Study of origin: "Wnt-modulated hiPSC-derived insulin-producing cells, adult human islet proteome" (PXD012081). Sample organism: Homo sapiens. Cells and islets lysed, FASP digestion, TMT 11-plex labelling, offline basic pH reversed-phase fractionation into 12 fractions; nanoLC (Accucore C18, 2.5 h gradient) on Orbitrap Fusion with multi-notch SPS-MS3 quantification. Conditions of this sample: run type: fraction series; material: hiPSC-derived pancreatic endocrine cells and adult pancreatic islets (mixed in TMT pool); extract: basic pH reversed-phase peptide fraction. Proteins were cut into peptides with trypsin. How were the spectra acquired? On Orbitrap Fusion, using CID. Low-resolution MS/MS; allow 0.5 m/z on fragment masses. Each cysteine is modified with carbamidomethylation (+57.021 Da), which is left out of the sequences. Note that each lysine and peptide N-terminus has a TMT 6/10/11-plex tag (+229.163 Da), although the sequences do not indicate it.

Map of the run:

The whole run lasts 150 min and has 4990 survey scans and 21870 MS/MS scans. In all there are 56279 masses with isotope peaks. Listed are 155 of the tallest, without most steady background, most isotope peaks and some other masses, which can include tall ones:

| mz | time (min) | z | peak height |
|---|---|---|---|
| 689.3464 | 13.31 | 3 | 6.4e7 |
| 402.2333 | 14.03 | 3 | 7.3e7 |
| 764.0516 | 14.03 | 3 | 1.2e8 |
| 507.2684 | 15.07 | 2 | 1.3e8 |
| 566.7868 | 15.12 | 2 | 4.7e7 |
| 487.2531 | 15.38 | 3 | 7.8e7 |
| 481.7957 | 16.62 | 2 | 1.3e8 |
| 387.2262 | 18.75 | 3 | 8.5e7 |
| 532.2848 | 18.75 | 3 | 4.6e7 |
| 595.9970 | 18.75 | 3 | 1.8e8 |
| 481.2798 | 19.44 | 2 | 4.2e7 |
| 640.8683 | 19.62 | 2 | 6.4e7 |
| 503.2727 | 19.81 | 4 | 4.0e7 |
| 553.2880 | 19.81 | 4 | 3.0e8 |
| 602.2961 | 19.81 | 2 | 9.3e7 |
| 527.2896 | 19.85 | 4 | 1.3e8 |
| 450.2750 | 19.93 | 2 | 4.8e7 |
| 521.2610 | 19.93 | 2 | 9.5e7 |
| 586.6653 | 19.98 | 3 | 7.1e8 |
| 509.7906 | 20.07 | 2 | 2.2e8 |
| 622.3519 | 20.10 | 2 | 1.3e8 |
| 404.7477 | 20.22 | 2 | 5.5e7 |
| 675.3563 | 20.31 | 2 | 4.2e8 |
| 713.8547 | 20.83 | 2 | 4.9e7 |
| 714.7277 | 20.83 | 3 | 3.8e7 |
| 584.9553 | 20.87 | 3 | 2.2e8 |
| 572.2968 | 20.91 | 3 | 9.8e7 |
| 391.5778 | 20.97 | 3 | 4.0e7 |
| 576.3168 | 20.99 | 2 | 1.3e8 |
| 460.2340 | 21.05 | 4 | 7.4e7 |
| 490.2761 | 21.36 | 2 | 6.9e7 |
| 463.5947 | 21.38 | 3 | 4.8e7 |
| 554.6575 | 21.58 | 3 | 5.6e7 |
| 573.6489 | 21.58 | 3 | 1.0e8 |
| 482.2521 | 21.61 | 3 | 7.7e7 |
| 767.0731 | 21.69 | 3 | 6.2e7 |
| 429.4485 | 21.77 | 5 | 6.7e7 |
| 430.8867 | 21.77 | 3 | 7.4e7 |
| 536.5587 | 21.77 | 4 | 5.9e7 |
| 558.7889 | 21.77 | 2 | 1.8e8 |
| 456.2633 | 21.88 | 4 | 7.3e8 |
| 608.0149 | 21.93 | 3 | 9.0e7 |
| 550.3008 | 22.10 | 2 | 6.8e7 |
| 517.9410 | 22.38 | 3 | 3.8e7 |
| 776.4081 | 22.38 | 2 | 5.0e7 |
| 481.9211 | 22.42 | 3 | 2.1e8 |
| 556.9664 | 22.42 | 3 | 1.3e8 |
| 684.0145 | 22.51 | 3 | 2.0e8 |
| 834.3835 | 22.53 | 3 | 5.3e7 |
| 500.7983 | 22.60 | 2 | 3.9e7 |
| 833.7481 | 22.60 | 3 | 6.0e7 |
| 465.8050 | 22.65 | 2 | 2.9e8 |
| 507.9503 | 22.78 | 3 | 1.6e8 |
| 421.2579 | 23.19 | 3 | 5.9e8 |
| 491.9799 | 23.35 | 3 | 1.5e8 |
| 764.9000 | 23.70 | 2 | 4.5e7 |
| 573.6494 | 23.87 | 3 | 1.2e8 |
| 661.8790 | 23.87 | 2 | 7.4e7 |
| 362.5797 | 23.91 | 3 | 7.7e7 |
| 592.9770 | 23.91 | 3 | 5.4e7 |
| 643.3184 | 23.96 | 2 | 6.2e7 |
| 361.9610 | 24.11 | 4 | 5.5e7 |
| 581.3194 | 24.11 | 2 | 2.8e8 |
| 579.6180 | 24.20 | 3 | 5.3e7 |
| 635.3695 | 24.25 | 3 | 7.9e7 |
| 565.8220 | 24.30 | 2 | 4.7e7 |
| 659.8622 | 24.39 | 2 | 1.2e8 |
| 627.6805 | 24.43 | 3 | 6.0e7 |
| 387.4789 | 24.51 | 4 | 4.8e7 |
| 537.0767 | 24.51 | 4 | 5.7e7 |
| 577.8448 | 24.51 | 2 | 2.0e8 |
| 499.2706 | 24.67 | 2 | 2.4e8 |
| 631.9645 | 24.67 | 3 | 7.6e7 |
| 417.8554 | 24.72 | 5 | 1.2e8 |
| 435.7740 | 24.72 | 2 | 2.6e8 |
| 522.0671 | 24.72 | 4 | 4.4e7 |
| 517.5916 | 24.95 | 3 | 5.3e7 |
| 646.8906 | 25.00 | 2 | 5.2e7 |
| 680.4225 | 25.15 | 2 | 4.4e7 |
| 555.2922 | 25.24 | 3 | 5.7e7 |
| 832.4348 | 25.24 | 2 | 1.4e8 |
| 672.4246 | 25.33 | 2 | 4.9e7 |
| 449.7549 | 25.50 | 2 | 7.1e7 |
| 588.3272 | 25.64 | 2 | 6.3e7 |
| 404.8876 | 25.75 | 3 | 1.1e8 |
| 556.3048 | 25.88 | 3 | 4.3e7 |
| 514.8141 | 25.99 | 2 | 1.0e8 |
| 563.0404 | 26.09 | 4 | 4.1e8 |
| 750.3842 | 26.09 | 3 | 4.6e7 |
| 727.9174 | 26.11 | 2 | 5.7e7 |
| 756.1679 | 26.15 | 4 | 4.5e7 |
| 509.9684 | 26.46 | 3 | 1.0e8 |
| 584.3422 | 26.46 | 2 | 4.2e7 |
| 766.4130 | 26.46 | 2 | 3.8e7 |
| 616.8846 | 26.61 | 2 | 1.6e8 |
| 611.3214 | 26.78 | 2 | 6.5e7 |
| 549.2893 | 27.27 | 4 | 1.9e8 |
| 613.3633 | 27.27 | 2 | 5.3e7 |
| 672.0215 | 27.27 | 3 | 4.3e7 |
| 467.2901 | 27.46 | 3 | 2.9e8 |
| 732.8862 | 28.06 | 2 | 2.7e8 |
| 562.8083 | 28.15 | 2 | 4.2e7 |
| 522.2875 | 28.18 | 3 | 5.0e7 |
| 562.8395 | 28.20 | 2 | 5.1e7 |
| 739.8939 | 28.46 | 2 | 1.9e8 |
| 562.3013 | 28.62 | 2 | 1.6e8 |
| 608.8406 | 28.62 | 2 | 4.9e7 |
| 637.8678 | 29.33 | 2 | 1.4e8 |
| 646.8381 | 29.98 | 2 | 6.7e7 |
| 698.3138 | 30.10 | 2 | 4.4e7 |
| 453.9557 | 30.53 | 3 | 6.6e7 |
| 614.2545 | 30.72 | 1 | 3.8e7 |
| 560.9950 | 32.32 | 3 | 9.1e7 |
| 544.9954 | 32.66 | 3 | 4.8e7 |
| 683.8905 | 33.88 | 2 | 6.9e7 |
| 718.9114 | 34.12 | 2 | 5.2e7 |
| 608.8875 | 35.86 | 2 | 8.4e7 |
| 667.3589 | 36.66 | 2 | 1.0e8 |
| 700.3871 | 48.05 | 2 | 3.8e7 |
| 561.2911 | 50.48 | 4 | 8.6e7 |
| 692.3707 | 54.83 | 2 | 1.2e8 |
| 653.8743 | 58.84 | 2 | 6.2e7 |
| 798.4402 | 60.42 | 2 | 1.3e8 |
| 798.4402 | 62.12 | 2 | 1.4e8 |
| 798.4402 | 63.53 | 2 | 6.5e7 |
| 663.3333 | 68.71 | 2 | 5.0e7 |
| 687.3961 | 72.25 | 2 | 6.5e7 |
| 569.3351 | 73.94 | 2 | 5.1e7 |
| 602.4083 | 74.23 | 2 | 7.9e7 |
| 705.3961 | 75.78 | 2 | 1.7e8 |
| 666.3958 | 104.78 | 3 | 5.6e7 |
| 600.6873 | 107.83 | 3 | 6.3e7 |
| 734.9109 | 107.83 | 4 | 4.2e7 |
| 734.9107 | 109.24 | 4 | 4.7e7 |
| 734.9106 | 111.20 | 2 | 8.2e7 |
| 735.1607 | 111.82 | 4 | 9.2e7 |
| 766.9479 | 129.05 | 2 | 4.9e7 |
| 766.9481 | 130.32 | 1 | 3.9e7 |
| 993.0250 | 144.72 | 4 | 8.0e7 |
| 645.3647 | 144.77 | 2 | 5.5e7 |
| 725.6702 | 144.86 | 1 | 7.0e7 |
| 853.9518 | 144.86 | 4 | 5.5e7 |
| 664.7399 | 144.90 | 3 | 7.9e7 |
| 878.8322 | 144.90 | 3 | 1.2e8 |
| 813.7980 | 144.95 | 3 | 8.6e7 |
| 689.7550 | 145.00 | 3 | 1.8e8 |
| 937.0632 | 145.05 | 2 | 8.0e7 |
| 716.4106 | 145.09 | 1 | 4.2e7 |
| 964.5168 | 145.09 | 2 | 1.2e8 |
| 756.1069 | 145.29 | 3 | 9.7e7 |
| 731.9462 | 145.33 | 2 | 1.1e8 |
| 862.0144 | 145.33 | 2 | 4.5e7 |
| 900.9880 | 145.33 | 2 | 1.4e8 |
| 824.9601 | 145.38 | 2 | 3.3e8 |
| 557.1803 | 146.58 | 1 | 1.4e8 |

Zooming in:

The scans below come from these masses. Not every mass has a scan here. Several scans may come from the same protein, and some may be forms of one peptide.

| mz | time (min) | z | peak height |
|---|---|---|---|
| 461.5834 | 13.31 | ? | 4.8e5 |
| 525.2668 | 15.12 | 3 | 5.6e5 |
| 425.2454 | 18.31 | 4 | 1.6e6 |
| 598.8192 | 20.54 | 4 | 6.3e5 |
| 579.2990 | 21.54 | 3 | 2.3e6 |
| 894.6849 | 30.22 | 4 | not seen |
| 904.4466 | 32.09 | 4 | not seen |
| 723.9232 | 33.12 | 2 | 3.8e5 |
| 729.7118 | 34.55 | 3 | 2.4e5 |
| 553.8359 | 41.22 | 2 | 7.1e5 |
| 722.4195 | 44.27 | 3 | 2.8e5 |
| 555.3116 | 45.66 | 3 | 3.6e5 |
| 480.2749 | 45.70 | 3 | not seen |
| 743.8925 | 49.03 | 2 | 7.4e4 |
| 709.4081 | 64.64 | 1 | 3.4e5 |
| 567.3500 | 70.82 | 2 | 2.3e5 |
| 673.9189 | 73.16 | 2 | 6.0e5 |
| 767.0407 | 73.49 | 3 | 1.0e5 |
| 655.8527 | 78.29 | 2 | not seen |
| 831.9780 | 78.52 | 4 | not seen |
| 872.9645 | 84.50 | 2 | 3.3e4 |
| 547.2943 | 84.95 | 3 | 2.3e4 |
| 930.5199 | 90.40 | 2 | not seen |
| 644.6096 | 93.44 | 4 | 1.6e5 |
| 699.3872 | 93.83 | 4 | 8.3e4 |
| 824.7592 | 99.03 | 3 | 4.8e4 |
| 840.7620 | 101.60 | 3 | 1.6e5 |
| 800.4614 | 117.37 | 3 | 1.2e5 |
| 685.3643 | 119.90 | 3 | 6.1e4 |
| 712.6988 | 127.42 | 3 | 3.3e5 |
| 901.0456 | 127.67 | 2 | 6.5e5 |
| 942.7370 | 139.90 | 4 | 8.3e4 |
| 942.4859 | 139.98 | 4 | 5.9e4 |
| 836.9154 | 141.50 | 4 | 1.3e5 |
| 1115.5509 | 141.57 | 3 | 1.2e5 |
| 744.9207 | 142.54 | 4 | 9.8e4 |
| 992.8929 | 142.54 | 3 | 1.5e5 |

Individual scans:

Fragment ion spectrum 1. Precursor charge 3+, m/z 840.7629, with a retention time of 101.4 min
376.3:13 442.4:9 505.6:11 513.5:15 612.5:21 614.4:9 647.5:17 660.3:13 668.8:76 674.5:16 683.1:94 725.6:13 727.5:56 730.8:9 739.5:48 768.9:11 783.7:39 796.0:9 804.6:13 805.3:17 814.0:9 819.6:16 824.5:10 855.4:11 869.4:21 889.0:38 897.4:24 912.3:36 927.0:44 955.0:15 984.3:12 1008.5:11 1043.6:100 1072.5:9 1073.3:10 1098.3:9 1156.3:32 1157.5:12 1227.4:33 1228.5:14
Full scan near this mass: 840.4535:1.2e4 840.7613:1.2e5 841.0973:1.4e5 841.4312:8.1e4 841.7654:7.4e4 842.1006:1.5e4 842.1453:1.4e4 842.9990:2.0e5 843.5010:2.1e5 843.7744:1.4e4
Sequences that fit:
* VLAVN[Deamidated]QENEHLMEDYEK, probability 0.98
Protein: Alpha-actinin-4 (ACTN4, O43707)
Marked peaks:
376.3 y1
442.4 b2
513.5 b3
612.5 b4
614.4 b9++
647.5 y8++
683.1 b10++
727.5 b5
739.5 b11++
768.9 y10++
783.7 y4
796.0 b12-H2O++
805.3 b12++
824.5 y11-H2O++
855.4 b6
869.4 b13++
897.4 y12++
912.3 y5
927.0 b14++
955.0 y13++
1008.5 b15++
1043.6 y6
1073.3 b16++
1156.3 y7

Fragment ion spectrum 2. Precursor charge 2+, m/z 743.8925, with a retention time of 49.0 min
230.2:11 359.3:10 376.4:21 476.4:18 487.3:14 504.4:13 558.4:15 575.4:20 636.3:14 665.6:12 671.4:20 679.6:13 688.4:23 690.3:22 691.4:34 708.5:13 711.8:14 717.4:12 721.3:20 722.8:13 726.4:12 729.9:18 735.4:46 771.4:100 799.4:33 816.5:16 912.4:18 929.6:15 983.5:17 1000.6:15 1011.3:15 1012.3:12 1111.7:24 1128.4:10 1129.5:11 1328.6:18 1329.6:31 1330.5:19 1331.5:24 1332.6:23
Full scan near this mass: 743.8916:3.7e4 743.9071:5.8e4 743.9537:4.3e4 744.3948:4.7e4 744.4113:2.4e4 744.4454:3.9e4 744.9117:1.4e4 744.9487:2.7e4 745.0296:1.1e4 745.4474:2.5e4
Sequences that fit:
* MDCYNVVK, probability 0.99
Protein: Kelch-like protein 7 (KLHL7, Q8IXQ5)
Marked peaks:
359.3 y1-NH3
376.4 y1
476.4 b2
636.3 b3
688.4 y4
771.4 a4
799.4 b4
1111.7 b7

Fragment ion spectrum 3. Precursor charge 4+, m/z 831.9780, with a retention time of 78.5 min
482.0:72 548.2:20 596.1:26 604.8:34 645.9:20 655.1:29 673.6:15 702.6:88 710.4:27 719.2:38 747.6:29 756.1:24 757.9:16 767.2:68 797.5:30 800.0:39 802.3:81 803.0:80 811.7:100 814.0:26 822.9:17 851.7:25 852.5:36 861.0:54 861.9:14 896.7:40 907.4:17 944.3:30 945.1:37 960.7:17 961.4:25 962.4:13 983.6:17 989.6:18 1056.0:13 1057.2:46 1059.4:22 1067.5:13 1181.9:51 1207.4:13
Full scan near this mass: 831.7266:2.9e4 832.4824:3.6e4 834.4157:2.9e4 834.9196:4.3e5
Sequences that fit:
* SPRPTSAPAITQGQVAEGGVLDASAKK as its M+1 isotope, probability 0.99
Protein: Protein 4.1 (EPB41, P11171)
Marked peaks:
482.0 y5++
548.2 b9++
596.1 y7++
655.1 b11++
702.6 y10++
719.2 b12++
747.6 b13++
767.2 y11++
811.7 b14++
861.0 b15++
896.7 b16++
944.3 y15++
961.4 b17++
989.6 b18++
1059.4 y17++
1067.5 b20++
1181.9 b22++

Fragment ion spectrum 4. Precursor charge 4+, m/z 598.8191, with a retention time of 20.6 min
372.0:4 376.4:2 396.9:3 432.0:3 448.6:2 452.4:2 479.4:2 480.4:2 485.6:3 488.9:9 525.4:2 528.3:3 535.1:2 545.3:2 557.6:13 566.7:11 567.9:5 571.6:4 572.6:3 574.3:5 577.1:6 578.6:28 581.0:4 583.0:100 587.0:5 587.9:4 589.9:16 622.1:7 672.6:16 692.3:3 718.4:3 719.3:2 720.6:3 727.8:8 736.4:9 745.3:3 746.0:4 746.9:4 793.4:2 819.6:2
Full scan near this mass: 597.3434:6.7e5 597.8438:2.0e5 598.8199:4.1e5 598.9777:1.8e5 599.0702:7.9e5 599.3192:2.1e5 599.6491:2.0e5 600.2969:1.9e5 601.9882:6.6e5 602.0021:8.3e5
Sequences that fit:
* EWM[Oxidation]TQQTEHNKEK, probability 0.99
Protein: ATP-dependent RNA helicase SUPV3L1, mitochondrial (SUPV3L1, Q8IYB8)
Marked peaks:
376.4 y1
488.9 y4++
545.3 b2
557.6 y5++
566.7 b7-H2O++
672.6 y7++
692.3 b3
736.4 y8++
793.4 b4

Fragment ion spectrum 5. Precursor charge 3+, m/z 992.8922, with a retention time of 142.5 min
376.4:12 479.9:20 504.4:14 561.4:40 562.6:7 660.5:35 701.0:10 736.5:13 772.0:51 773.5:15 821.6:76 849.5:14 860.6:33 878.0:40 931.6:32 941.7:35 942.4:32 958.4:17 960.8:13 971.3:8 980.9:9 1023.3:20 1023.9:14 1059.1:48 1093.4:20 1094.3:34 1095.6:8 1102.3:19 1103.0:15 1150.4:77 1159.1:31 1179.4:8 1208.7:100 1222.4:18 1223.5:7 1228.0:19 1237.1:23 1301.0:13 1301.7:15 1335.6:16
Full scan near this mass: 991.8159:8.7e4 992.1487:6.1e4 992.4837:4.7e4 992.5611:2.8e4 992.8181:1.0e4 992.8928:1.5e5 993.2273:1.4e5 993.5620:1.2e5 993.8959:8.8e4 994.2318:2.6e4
Sequences that fit:
* QQKDPSEEAAVLQYASLVGQK, probability 0.99
Protein: Arginyl-tRNA--protein transferase 1 (ATE1, O95260)
Marked peaks:
376.4 y1
479.9 b4++
504.4 y2
561.4 y3
660.5 y4
701.0 b8++
736.5 b9++
772.0 b10++
773.5 y5
821.6 b11++
860.6 y6
878.0 b12++
931.6 y7
958.4 b4
1023.3 b14++
1059.1 b15++
1094.3 y8
1102.3 b16++
1159.1 b17++
1208.7 b18++
1228.0 b19-H2O++
1237.1 b19++
1301.0 b20++ or y20-H2O++
1335.6 y10

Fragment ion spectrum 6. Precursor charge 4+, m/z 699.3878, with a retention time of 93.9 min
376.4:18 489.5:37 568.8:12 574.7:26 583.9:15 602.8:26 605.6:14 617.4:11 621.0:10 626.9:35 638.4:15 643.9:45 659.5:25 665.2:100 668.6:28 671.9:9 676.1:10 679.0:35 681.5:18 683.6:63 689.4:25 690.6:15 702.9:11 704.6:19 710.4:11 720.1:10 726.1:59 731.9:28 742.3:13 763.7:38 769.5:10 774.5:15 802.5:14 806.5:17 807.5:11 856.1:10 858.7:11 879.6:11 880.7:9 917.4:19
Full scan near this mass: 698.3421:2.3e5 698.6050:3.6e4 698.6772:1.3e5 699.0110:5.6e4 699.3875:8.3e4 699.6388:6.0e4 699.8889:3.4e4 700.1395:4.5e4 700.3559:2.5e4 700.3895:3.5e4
Sequences that fit:
* FKEGEVTTM[Oxidation]NHEDLSLLK, probability 0.99
Protein: ATP-dependent RNA helicase SUPV3L1, mitochondrial (SUPV3L1, Q8IYB8)
Marked peaks:
376.4 y1
489.5 y2
626.9 b12+++
665.2 b13+++
676.1 b8++
689.4 y4
802.5 y5
806.5 b10++

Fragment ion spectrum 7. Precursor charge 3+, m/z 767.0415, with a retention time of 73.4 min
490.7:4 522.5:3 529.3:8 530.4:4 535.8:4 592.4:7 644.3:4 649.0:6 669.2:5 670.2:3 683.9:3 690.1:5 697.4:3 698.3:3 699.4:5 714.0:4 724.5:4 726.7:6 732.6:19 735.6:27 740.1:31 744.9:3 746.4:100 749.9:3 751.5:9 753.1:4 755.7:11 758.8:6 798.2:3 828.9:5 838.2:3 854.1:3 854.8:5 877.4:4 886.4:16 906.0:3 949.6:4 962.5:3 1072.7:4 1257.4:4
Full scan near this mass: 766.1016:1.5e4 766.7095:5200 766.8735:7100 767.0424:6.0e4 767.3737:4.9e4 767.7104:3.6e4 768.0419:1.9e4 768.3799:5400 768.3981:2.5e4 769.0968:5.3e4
Sequences that fit:
* GLPLEVSSEDHM[Oxidation]DDGSPIR, probability 0.90
Protein: 5-oxoprolinase (OPLAH, O14841)
Marked peaks:
522.5 y9++
529.3 y5
592.4 b4-H2O
697.4 b11++

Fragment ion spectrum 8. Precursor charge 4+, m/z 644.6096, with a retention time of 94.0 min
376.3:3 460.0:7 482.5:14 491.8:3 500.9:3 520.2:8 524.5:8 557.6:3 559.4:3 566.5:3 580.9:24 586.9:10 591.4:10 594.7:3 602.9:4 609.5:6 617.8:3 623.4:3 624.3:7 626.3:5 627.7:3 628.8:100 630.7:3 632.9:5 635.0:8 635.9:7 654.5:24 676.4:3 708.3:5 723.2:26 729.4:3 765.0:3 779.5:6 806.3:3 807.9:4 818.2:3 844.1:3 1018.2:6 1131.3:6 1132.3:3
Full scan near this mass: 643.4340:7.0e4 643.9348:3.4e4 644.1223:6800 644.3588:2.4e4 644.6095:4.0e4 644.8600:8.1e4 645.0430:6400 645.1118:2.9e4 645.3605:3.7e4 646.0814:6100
Sequences that fit:
* GM[Oxidation]TPGEAEIHFLENAKK, probability 0.98
Protein: Band 4.1-like protein 1 (EPB41L1, Q9H4G0)
Marked peaks:
482.5 y8+++
586.9 y11+++
635.0 b10++
654.5 y7++
708.3 b11++
723.2 y8++
779.5 y9++
818.2 b6
844.1 y10++
1018.2 b8
1131.3 b9
1132.3 b9 isotope

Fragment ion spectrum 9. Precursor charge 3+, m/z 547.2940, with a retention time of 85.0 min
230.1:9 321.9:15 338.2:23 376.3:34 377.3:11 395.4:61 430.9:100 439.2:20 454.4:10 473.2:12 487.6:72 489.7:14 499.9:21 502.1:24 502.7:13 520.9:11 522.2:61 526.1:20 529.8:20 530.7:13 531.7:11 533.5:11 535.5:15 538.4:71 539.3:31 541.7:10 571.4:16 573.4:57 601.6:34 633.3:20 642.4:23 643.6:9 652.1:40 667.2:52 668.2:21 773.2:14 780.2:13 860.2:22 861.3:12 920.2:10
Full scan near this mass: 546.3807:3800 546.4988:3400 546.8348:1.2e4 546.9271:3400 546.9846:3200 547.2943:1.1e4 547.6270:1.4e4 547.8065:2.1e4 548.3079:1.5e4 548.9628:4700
Sequences that fit:
* NNIAM[Oxidation]ALEVTYR, probability 0.99
Protein: ATP synthase peripheral stalk subunit b, mitochondrial (ATP5PB, P24539)
Marked peaks:
338.2 y2
430.9 b6++
439.2 y3
487.6 b7++
499.9 y8++
535.5 y9++
538.4 y4
539.3 y4 isotope
571.4 b3
601.6 b9++
642.4 b4
652.1 b10++
667.2 y5
668.2 y5 isotope

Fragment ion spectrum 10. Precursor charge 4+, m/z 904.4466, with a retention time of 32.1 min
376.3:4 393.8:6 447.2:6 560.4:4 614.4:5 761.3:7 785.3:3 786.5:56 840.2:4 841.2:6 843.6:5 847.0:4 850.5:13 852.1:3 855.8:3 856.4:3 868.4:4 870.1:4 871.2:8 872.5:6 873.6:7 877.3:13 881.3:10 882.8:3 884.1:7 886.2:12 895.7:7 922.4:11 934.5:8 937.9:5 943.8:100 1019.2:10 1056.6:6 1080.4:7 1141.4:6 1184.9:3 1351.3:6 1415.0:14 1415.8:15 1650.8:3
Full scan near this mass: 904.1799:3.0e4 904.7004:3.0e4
Sequences that fit:
* AQTPENKPGHM[Oxidation]EQDEDSCTAQPELAK, probability 0.98
Protein: Protein phosphatase Slingshot homolog 2 (SSH2, Q76I76)
Marked peaks:
376.3 y1
393.8 y5++
447.2 y2
560.4 y3
614.4 b7++
786.5 y5
847.0 y13++
877.3 b19+++
943.8 b21+++
1019.2 b23+++ or b14++
1351.3 b20++
1415.0 b21++

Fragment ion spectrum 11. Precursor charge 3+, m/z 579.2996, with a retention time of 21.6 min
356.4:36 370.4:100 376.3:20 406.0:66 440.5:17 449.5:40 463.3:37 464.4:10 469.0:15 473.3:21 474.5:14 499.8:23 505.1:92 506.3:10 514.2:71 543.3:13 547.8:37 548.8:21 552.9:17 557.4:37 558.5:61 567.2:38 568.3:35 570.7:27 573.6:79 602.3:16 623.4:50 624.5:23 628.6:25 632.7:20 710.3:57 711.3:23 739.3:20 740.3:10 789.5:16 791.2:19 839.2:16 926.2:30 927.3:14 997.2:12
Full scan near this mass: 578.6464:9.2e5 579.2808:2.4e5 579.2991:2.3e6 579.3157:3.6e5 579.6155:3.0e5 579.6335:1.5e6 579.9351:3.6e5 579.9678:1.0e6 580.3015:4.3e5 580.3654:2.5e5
Sequences that fit:
* FGAPHASESCSK, probability 0.99
Protein: Serine/threonine-protein phosphatase 6 regulatory subunit 2 (PPP6R2, O75170)
Marked peaks:
370.4 b5++
376.3 y1
406.0 b6++
449.5 b7++
463.3 y2
464.4 y2 isotope
505.1 b3
514.2 b8++
557.4 b9++
573.6 p-H2O+++
602.3 b4
623.4 y3
624.5 y3 isotope
710.3 y4
711.3 y4 isotope
739.3 b5
740.3 b5 isotope
839.2 y5
926.2 y6
927.3 y6 isotope

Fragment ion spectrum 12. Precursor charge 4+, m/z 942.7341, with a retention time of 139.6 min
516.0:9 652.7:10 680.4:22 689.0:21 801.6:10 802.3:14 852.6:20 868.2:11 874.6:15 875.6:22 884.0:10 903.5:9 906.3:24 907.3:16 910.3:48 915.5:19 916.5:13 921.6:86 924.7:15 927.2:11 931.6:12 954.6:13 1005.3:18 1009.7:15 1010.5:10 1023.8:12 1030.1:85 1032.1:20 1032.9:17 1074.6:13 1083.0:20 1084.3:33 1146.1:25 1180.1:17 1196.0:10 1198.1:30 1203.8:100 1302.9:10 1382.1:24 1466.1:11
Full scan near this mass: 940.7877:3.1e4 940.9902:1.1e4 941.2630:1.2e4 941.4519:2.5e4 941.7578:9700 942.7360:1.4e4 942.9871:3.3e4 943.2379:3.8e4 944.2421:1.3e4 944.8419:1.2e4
Sequences that fit:
* TWYPEVPKCEWETPEGCEQVLTGKR as its M+1 isotope, probability 0.85
* TWYPEVPKCEWETPEGCEQ[Deamidated]VLTGKR, probability 0.15
Protein: C4b-binding protein alpha chain (C4BPA, P04003)
Marked peaks for the leading candidate:
516.0 y7++
680.4 b3
689.0 y10++
802.3 y12++
852.6 y13++
906.3 b5
907.3 b5 isotope
921.6 y19+++
954.6 y20+++
1005.3 b6
1009.7 y15++
1030.1 y22+++
1083.0 b13++
1084.3 y23+++
1196.0 b15++
1198.1 b24+++
1382.1 y19++

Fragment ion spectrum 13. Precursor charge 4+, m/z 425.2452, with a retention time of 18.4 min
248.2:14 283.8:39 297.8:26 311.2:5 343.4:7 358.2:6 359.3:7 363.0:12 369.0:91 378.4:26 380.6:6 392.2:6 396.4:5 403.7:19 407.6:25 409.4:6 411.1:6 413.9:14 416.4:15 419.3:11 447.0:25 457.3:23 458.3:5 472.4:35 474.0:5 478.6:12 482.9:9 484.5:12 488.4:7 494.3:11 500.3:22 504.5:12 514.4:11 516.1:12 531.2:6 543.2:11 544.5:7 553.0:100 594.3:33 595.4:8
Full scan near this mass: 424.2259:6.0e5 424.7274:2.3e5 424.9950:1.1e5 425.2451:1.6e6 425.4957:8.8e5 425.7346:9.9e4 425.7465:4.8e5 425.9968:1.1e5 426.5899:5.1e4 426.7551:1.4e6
Sequences that fit:
* QVHPDTGISSKA, probability 0.99
Protein: Histone H2B type 1-K (H2BC12, O60814) (or a close relative)
Marked peaks:
297.8 b3++
311.2 y4++
358.2 b1
396.4 y6++
403.7 b5++
447.0 y7++
457.3 b2
458.3 b2 isotope
482.9 b7++
504.5 y8++
553.0 y9++
594.3 b3
595.4 b3 isotope

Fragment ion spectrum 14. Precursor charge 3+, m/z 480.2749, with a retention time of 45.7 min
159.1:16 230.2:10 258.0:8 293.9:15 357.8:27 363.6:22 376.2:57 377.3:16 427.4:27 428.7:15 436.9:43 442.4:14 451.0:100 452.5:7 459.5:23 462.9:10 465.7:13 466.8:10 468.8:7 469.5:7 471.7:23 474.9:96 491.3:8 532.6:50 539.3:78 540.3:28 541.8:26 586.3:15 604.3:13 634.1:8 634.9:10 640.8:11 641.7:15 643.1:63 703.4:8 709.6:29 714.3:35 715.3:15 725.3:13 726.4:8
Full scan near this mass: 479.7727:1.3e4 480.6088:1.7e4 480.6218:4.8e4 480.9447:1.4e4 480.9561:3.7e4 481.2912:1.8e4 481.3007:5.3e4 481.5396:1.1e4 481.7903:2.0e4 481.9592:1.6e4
Sequences that fit:
* EVQQWYK, probability 0.99
Protein: Neuronal calcium sensor 1 (NCS1, P62166)
Marked peaks:
159.1 imm W
357.8 b4++
376.2 y1
377.3 y1 isotope
427.4 y4++
451.0 b5++
491.3 y5++
532.6 b6++
539.3 y2
540.3 y2 isotope
586.3 b3
714.3 b4
715.3 b4 isotope
725.3 y3

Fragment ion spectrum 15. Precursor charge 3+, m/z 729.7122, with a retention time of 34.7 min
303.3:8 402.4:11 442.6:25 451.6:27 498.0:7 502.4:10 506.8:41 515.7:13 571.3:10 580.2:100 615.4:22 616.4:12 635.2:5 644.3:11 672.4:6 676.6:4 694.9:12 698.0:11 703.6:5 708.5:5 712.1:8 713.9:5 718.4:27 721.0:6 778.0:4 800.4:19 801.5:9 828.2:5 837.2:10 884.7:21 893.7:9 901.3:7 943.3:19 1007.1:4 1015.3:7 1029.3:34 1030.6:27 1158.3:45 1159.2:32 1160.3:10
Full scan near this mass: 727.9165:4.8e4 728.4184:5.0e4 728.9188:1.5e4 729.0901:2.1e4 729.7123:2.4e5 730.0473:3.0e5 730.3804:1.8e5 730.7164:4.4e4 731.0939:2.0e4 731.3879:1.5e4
Sequences that fit:
* NSALGQTQPSDQDTLVQR, probability 0.99
Protein: PDZ and LIM domain protein 5 (PDLIM5, Q96HC4)
Marked peaks:
303.3 y2
402.4 y3
502.4 b3
571.3 y10-NH3++ or y10-H2O++
580.2 y10++
615.4 b4
644.3 y11++
672.4 b5
800.4 b6
801.5 b6 isotope
828.2 b14-H2O++
837.2 b14++
884.7 b15-H2O++ or b7-NH3
893.7 b15++
901.3 b7
943.3 b16++
1007.1 b17++
1029.3 b8
1158.3 y10
1159.2 y10 isotope

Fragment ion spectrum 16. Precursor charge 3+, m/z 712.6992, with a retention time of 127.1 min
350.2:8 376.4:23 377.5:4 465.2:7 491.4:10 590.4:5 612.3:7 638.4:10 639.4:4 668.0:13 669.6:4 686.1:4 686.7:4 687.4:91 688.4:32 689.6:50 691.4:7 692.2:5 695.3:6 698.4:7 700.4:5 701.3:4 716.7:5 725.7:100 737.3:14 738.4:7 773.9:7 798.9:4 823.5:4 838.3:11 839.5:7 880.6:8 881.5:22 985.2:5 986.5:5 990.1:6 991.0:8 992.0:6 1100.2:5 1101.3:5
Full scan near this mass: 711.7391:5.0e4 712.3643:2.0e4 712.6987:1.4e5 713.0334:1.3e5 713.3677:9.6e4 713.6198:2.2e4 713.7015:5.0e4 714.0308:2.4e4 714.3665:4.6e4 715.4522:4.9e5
Sequences that fit: not identified

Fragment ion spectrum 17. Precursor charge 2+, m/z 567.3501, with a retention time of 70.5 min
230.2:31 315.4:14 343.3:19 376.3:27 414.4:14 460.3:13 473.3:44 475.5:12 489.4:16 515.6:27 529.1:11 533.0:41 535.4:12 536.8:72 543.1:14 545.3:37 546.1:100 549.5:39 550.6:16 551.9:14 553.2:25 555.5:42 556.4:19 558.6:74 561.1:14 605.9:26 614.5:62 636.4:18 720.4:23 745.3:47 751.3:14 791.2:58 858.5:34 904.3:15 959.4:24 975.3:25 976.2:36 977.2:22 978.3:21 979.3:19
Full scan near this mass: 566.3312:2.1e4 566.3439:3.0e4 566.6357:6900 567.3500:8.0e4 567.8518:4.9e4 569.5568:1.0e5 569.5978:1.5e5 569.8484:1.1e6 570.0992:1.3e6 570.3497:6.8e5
Sequences that fit:
* LATVMLTR, probability 0.99
Protein: NBAS subunit of NRZ tethering complex (NBAS, A2RRP1)
Marked peaks:
343.3 b1
414.4 b2
558.6 p-H2O++
614.5 b4
720.4 y6
745.3 b5
791.2 y7
858.5 b6
959.4 b7

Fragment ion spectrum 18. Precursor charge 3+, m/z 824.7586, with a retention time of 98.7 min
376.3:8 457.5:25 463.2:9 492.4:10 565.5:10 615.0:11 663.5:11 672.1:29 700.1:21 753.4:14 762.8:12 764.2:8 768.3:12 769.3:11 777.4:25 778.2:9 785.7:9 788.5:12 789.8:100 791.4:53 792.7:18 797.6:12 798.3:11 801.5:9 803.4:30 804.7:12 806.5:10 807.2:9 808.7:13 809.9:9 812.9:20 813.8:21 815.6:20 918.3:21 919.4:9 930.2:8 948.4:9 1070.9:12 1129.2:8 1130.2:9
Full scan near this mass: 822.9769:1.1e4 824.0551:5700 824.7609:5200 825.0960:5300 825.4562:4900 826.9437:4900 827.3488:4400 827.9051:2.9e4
Sequences that fit:
* FDVGHESINN[Deamidated]PNPNMLSK, probability 0.20
* FDVGHESINNPNPN[Deamidated]MLSK, probability 0.15
* FDVGHESIN[Deamidated]NPNPNMLSK, probability 0.15
* FDVGHESINNPNPNMLSK as its M+1 isotope, probability 0.05
* anything else, probability 0.45
Protein: Regulator of G-protein signaling 12 (RGS12, O14924), if the peptide is right
Marked peaks for the leading candidate:
376.3 y1
463.2 y2
492.4 b2
565.5 y8++
615.0 b9++
663.5 b10-H2O++
803.4 y5-H2O

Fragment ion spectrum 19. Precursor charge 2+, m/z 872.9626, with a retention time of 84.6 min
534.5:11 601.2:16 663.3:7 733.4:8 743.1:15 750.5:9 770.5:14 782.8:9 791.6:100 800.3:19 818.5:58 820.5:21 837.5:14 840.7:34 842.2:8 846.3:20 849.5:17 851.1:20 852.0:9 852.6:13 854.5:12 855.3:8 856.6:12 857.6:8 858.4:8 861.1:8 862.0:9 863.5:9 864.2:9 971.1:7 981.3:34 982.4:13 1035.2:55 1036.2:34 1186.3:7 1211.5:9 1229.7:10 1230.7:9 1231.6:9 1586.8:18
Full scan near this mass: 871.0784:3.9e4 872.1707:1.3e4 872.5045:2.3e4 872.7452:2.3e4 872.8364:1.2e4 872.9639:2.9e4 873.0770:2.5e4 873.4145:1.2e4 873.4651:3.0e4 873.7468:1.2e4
Sequences that fit:
* ESLSSYWESAK, probability 0.90
Protein: Apolipoprotein C-II (APOC2, P02655)
Marked peaks:
534.5 y3
663.3 y4
733.4 b5
849.5 y5
864.2 p-H2O++
1211.5 b8

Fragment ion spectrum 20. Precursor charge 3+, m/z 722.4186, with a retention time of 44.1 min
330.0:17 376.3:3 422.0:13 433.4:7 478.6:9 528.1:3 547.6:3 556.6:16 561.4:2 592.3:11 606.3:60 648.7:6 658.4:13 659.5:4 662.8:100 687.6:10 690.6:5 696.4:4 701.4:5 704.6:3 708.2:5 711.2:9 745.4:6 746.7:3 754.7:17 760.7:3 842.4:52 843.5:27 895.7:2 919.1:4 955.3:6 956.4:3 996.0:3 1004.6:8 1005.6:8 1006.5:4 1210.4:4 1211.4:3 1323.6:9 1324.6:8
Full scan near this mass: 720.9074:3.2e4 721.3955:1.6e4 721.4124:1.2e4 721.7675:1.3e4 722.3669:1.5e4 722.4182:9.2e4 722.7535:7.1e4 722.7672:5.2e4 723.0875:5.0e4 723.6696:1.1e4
Sequences that fit:
* RGAPSSPATGVLPSPQGK, probability 0.99
Protein: Nucleoporin NUP188 (NUP188, Q5SRE5)
Marked peaks:
330.0 y4++
376.3 y1
422.0 y6++
433.4 y2
478.6 y7++
556.6 y9++ or b10++
561.4 y3
606.3 b11++
658.4 y4
659.5 y4 isotope
662.8 b12++
711.2 b13++
745.4 y5
754.7 b14++
842.4 y6
843.5 y6 isotope
895.7 b17++
955.3 y7
956.4 y7 isotope
1323.6 b12
1324.6 b12 isotope

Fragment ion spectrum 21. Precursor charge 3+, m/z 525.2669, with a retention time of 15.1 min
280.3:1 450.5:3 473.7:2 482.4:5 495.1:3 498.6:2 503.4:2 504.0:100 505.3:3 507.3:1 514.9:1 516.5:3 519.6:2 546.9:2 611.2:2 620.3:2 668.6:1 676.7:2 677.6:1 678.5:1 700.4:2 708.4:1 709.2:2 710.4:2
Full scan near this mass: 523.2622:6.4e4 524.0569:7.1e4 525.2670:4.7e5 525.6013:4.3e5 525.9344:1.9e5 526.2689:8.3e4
Sequences that fit:
* KM[Oxidation]GGDEFCR, probability 0.90
Protein: Atlastin-2 (ATL2, Q8NHH9)
Marked peaks:
611.2 y4
709.2 y5-NH3

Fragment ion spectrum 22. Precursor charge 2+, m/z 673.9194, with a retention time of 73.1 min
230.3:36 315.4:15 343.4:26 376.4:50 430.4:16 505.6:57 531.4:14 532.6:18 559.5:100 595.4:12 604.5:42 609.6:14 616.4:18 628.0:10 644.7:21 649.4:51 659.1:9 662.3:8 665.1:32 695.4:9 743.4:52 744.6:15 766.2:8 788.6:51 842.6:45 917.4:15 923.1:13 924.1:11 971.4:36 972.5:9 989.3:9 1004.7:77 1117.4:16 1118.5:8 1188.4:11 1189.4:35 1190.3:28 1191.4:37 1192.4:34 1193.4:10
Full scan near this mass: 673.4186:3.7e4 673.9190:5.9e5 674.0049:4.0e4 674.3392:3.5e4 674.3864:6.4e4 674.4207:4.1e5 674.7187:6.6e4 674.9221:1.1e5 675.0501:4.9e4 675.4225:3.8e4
Sequences that fit:
* LSELAVEK, probability 0.99
Protein: WD repeat and HMG-box DNA-binding protein 1 (WDHD1, O75717)
Marked peaks:
315.4 a1
343.4 b1
376.4 y1
430.4 b2
505.6 y2
531.4 a3
559.5 b3
604.5 y3
665.1 p-H2O++
788.6 y5
842.6 b6
1004.7 y7

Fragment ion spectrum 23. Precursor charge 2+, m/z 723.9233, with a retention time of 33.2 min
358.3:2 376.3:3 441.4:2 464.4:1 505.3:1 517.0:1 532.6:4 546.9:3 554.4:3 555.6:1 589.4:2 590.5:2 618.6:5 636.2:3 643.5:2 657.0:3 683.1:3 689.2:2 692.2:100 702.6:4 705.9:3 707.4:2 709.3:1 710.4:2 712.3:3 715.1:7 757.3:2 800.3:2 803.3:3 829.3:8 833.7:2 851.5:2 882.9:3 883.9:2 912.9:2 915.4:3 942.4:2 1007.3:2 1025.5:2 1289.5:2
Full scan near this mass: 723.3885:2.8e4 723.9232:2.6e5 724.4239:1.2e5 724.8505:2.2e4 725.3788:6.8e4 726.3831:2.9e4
Sequences that fit:
* QM[Oxidation]LPAEGVK, probability 0.90
Protein: NBAS subunit of NRZ tethering complex (NBAS, A2RRP1)
Marked peaks:
376.3 y1
532.6 y3
618.6 b3
829.3 y6
915.4 b6

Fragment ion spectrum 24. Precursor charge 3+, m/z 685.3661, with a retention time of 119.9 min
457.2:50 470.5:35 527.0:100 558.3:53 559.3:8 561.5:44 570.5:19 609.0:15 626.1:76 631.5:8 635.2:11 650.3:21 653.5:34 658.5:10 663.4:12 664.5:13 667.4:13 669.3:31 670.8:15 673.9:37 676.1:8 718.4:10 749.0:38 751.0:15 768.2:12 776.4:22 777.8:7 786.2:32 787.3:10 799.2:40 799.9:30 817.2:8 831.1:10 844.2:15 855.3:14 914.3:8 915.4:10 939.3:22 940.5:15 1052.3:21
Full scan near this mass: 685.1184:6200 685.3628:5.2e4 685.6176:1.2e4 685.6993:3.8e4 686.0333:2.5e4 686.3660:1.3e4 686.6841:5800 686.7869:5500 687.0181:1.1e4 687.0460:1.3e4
Sequences that fit:
* FQGTLYLSEVETPNAR, probability 0.99
Protein: Decapping and exoribonuclease protein (DXO, O77932)
Marked peaks:
457.2 y4
558.3 y5 or y10++
570.5 b8++
635.2 b9++ or a4
663.4 b4
749.0 b11++
776.4 b5
786.2 y7
787.3 y7 isotope
799.2 b12++
915.4 y8
939.3 b6
1052.3 b7

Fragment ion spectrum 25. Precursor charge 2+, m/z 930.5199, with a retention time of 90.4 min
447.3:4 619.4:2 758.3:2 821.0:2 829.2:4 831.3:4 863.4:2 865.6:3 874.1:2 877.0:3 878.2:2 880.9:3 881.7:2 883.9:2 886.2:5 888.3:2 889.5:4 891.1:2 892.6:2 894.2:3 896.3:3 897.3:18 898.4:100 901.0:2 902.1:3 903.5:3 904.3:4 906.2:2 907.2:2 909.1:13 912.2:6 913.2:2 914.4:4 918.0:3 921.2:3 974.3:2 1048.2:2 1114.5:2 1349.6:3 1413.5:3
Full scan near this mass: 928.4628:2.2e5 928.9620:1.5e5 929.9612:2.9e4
Sequences that fit:
* M[Oxidation]GPNLQLIEGDAK, probability 0.90
Protein: Conserved oligomeric Golgi complex subunit 4 (COG4, Q9H9E3)
Marked peaks:
447.3 y2
758.3 b5
886.2 b6
1413.5 b11

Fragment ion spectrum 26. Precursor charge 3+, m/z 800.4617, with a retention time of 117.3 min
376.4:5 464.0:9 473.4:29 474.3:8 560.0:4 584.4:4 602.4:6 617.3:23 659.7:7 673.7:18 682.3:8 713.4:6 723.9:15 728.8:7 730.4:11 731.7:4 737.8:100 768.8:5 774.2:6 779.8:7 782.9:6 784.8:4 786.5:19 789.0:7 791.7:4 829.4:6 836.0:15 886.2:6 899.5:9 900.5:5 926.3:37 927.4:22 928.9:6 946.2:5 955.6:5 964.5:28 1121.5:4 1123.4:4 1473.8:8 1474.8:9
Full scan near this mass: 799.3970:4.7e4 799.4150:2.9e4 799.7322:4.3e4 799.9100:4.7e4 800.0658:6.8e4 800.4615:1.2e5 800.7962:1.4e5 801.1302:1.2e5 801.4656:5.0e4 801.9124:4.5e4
Sequences that fit:
* EIRDLYVNIQPVQEPK, probability 0.99
Protein: RNA 3'-terminal phosphate cyclase (RTCA, O00442)
Marked peaks:
376.4 y1
464.0 y6++
473.4 y2
474.3 y2 isotope
560.0 b7++
602.4 y3
617.3 b8++
673.7 b9++
713.4 y4-NH3
730.4 y4
737.8 b10++
829.4 y5
899.5 b13++
926.3 y6
927.4 y6 isotope
964.5 y14++ or b14++
1473.8 b10

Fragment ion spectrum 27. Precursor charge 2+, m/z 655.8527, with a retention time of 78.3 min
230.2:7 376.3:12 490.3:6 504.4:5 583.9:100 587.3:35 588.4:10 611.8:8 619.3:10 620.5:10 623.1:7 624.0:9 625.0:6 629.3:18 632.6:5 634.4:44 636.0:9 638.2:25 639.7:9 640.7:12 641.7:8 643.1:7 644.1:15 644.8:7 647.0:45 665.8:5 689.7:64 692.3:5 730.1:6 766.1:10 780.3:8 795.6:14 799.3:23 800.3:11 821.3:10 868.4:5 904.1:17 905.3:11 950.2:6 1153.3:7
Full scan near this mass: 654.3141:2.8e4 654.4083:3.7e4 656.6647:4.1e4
Sequences that fit:
* MEEFIGTVR, probability 0.90
Protein: Son of sevenless homolog 1 (SOS1, Q07889)
Marked peaks:
490.3 b2
619.3 b3
647.0 p-H2O++
692.3 y6
766.1 b4
821.3 y7

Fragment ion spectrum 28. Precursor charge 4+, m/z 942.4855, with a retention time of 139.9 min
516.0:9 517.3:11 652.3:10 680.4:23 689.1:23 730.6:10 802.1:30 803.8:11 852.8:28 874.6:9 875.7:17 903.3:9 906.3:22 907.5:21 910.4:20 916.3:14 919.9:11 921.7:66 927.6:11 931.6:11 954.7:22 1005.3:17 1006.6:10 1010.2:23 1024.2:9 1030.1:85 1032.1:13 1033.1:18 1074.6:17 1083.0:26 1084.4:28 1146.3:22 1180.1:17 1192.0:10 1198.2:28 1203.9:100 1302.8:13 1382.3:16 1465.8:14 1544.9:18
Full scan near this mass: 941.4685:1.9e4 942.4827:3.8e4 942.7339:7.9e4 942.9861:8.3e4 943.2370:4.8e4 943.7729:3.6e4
Sequences that fit:
* TWYPEVPKCEWETPEGCEQVLTGKR, probability 0.99
Protein: C4b-binding protein alpha chain (C4BPA, P04003)
Marked peaks:
516.0 y7++
517.3 b2
652.3 a3
680.4 b3
689.1 y10++
730.6 b8++
802.1 y12++
852.8 y13++
906.3 b5
921.7 y19+++
954.7 y20+++
1005.3 b6
1010.2 y15++
1030.1 y22+++
1083.0 b13++
1084.4 b7-H2O or y23+++

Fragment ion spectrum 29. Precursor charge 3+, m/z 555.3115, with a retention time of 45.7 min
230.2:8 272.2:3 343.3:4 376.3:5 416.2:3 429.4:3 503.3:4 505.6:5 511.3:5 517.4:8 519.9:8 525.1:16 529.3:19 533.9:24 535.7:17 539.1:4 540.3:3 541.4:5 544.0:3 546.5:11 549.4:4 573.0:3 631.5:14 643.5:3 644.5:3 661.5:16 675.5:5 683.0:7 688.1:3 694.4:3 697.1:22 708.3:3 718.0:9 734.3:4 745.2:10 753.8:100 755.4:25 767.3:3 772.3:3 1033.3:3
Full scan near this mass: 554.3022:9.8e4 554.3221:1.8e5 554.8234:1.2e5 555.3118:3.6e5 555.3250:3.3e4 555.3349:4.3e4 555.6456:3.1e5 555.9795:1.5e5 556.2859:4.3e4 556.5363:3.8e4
Sequences that fit:
* LCQPFCKPR, probability 0.99
Protein: Ubiquitin conjugation factor E4 A (UBE4A, Q14139)
Marked peaks:
272.2 y2
343.3 b1
429.4 b5-H2O++
503.3 b2
517.4 y6++
549.4 p-H2O+++
631.5 b3
661.5 y8++
697.1 b7++
745.2 b8++

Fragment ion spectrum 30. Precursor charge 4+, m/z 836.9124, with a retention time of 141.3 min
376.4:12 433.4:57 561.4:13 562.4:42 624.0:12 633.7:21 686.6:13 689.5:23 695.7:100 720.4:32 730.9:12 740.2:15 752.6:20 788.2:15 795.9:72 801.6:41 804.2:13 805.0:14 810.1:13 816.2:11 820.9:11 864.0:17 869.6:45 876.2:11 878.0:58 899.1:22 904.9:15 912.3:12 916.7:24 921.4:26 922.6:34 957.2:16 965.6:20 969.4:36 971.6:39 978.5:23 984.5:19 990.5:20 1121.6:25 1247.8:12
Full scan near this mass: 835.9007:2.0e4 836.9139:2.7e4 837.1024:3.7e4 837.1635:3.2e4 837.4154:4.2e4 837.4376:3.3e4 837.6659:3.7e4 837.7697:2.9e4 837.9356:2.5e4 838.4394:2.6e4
Sequences that fit:
* LWTSASDQQMTEFSNPSPSTSISAEGK, probability 0.90
Protein: Nucleoporin NDC1 (NDC1, Q9BTX1)
Marked peaks:
376.4 y1
433.4 y2
562.4 y3
624.0 b9++
689.5 a4 or b10++
695.7 y12++
720.4 y5
752.6 y13++
795.9 y14++
869.6 y15++
878.0 b13++
921.4 b14++
969.4 b15-H2O++
978.5 b15++
984.5 y17++
990.5 b7
1247.8 b21-H2O++

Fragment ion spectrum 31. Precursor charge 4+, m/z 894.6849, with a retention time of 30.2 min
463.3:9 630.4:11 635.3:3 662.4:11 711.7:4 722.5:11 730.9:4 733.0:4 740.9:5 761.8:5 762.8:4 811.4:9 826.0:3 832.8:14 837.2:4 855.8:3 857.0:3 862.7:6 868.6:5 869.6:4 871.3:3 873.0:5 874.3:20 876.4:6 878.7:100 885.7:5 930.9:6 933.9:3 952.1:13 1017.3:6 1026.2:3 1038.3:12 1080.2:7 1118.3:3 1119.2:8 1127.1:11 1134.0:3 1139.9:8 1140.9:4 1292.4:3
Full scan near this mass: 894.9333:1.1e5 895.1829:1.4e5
Sequences that fit:
* KM[Oxidation]ESEEDSNWEKSPDNEDSGDSK, probability 0.99
Protein: Golgi phosphoprotein 3-like (GOLPH3L, Q9H4A5)
Marked peaks:
463.3 y2
635.3 y4
662.4 b7++
722.5 y5
832.8 b15+++
1127.1 y16++

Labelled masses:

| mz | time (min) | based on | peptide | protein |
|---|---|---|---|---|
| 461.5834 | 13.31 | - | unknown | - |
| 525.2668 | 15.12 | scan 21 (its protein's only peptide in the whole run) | KM[Oxidation]GGDEFCR | ATL2 (rests on one peptide) |
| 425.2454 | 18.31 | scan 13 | QVHPDTGISSKA | H2BC12 (or a close relative) |
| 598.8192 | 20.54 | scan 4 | EWM[Oxidation]TQQTEHNKEK | SUPV3L1 |
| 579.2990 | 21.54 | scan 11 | FGAPHASESCSK | PPP6R2 |
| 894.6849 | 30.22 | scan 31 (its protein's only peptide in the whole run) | KM[Oxidation]ESEEDSNWEKSPDNEDSGDSK | GOLPH3L (rests on one peptide) |
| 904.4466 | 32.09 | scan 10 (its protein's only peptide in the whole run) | AQTPENKPGHM[Oxidation]EQDEDSCTAQPELAK | SSH2 (rests on one peptide) |
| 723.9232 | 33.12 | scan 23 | QM[Oxidation]LPAEGVK | NBAS |
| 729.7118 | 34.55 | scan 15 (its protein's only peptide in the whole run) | NSALGQTQPSDQDTLVQR | PDLIM5 (rests on one peptide) |
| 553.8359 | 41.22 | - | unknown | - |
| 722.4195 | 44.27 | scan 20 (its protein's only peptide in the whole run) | RGAPSSPATGVLPSPQGK | NUP188 (rests on one peptide) |
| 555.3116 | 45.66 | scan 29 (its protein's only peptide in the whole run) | LCQPFCKPR | UBE4A (rests on one peptide) |
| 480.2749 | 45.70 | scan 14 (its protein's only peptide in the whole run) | EVQQWYK | NCS1 (rests on one peptide) |
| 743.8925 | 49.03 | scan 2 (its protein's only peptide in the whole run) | MDCYNVVK | KLHL7 (rests on one peptide) |
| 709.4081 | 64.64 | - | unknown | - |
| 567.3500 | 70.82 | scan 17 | LATVMLTR | NBAS |
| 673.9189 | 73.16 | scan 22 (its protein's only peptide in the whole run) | LSELAVEK | WDHD1 (rests on one peptide) |
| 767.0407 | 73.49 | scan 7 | GLPLEVSSEDHM[Oxidation]DDGSPIR | OPLAH |
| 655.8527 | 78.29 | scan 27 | MEEFIGTVR | SOS1 |
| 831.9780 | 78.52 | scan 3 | SPRPTSAPAITQGQVAEGGVLDASAKK as its M+1 isotope | EPB41 |
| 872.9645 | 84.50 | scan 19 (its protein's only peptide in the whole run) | ESLSSYWESAK | APOC2 (rests on one peptide) |
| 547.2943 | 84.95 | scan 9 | NNIAM[Oxidation]ALEVTYR | ATP5PB |
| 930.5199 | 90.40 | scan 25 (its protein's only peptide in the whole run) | M[Oxidation]GPNLQLIEGDAK | COG4 (rests on one peptide) |
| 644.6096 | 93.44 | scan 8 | GM[Oxidation]TPGEAEIHFLENAKK | EPB41L1 |
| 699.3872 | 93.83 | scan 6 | FKEGEVTTM[Oxidation]NHEDLSLLK | SUPV3L1 |
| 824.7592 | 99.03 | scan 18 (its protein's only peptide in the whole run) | FDVGHESINN[Deamidated]PNPNMLSK (only a guess) | RGS12, if the peptide is right (rests on one peptide) |
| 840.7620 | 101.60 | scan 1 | VLAVN[Deamidated]QENEHLMEDYEK | ACTN4 |
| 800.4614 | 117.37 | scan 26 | EIRDLYVNIQPVQEPK | RTCA |
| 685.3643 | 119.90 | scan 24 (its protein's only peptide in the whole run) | FQGTLYLSEVETPNAR | DXO (rests on one peptide) |
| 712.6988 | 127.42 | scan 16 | unknown | - |
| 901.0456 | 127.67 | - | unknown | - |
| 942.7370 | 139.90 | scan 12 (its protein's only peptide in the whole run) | TWYPEVPKCEWETPEGCEQVLTGKR as its M+1 isotope | C4BPA (rests on one peptide) |
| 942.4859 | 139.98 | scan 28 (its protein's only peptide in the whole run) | TWYPEVPKCEWETPEGCEQVLTGKR | C4BPA (rests on one peptide) |
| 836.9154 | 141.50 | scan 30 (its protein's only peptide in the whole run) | LWTSASDQQMTEFSNPSPSTSISAEGK | NDC1 (rests on one peptide) |
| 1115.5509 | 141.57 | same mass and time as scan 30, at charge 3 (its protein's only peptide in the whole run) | LWTSASDQQMTEFSNPSPSTSISAEGK | NDC1 (rests on one peptide) |
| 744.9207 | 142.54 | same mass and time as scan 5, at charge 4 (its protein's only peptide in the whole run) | QQKDPSEEAAVLQYASLVGQK | ATE1 (rests on one peptide) |
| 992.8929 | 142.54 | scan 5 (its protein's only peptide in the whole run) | QQKDPSEEAAVLQYASLVGQK | ATE1 (rests on one peptide) |

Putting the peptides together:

- Scans 4 and 6: 2 peptides of ATP-dependent RNA helicase SUPV3L1, mitochondrial (SUPV3L1, Q8IYB8). These scans cover residues 478-495 and 754-766 of its 786 residues.
- Scans 17 and 23: 2 peptides of NBAS subunit of NRZ tethering complex (NBAS, A2RRP1). These scans cover residues 2200-2207 and 2232-2240 of its 2371 residues.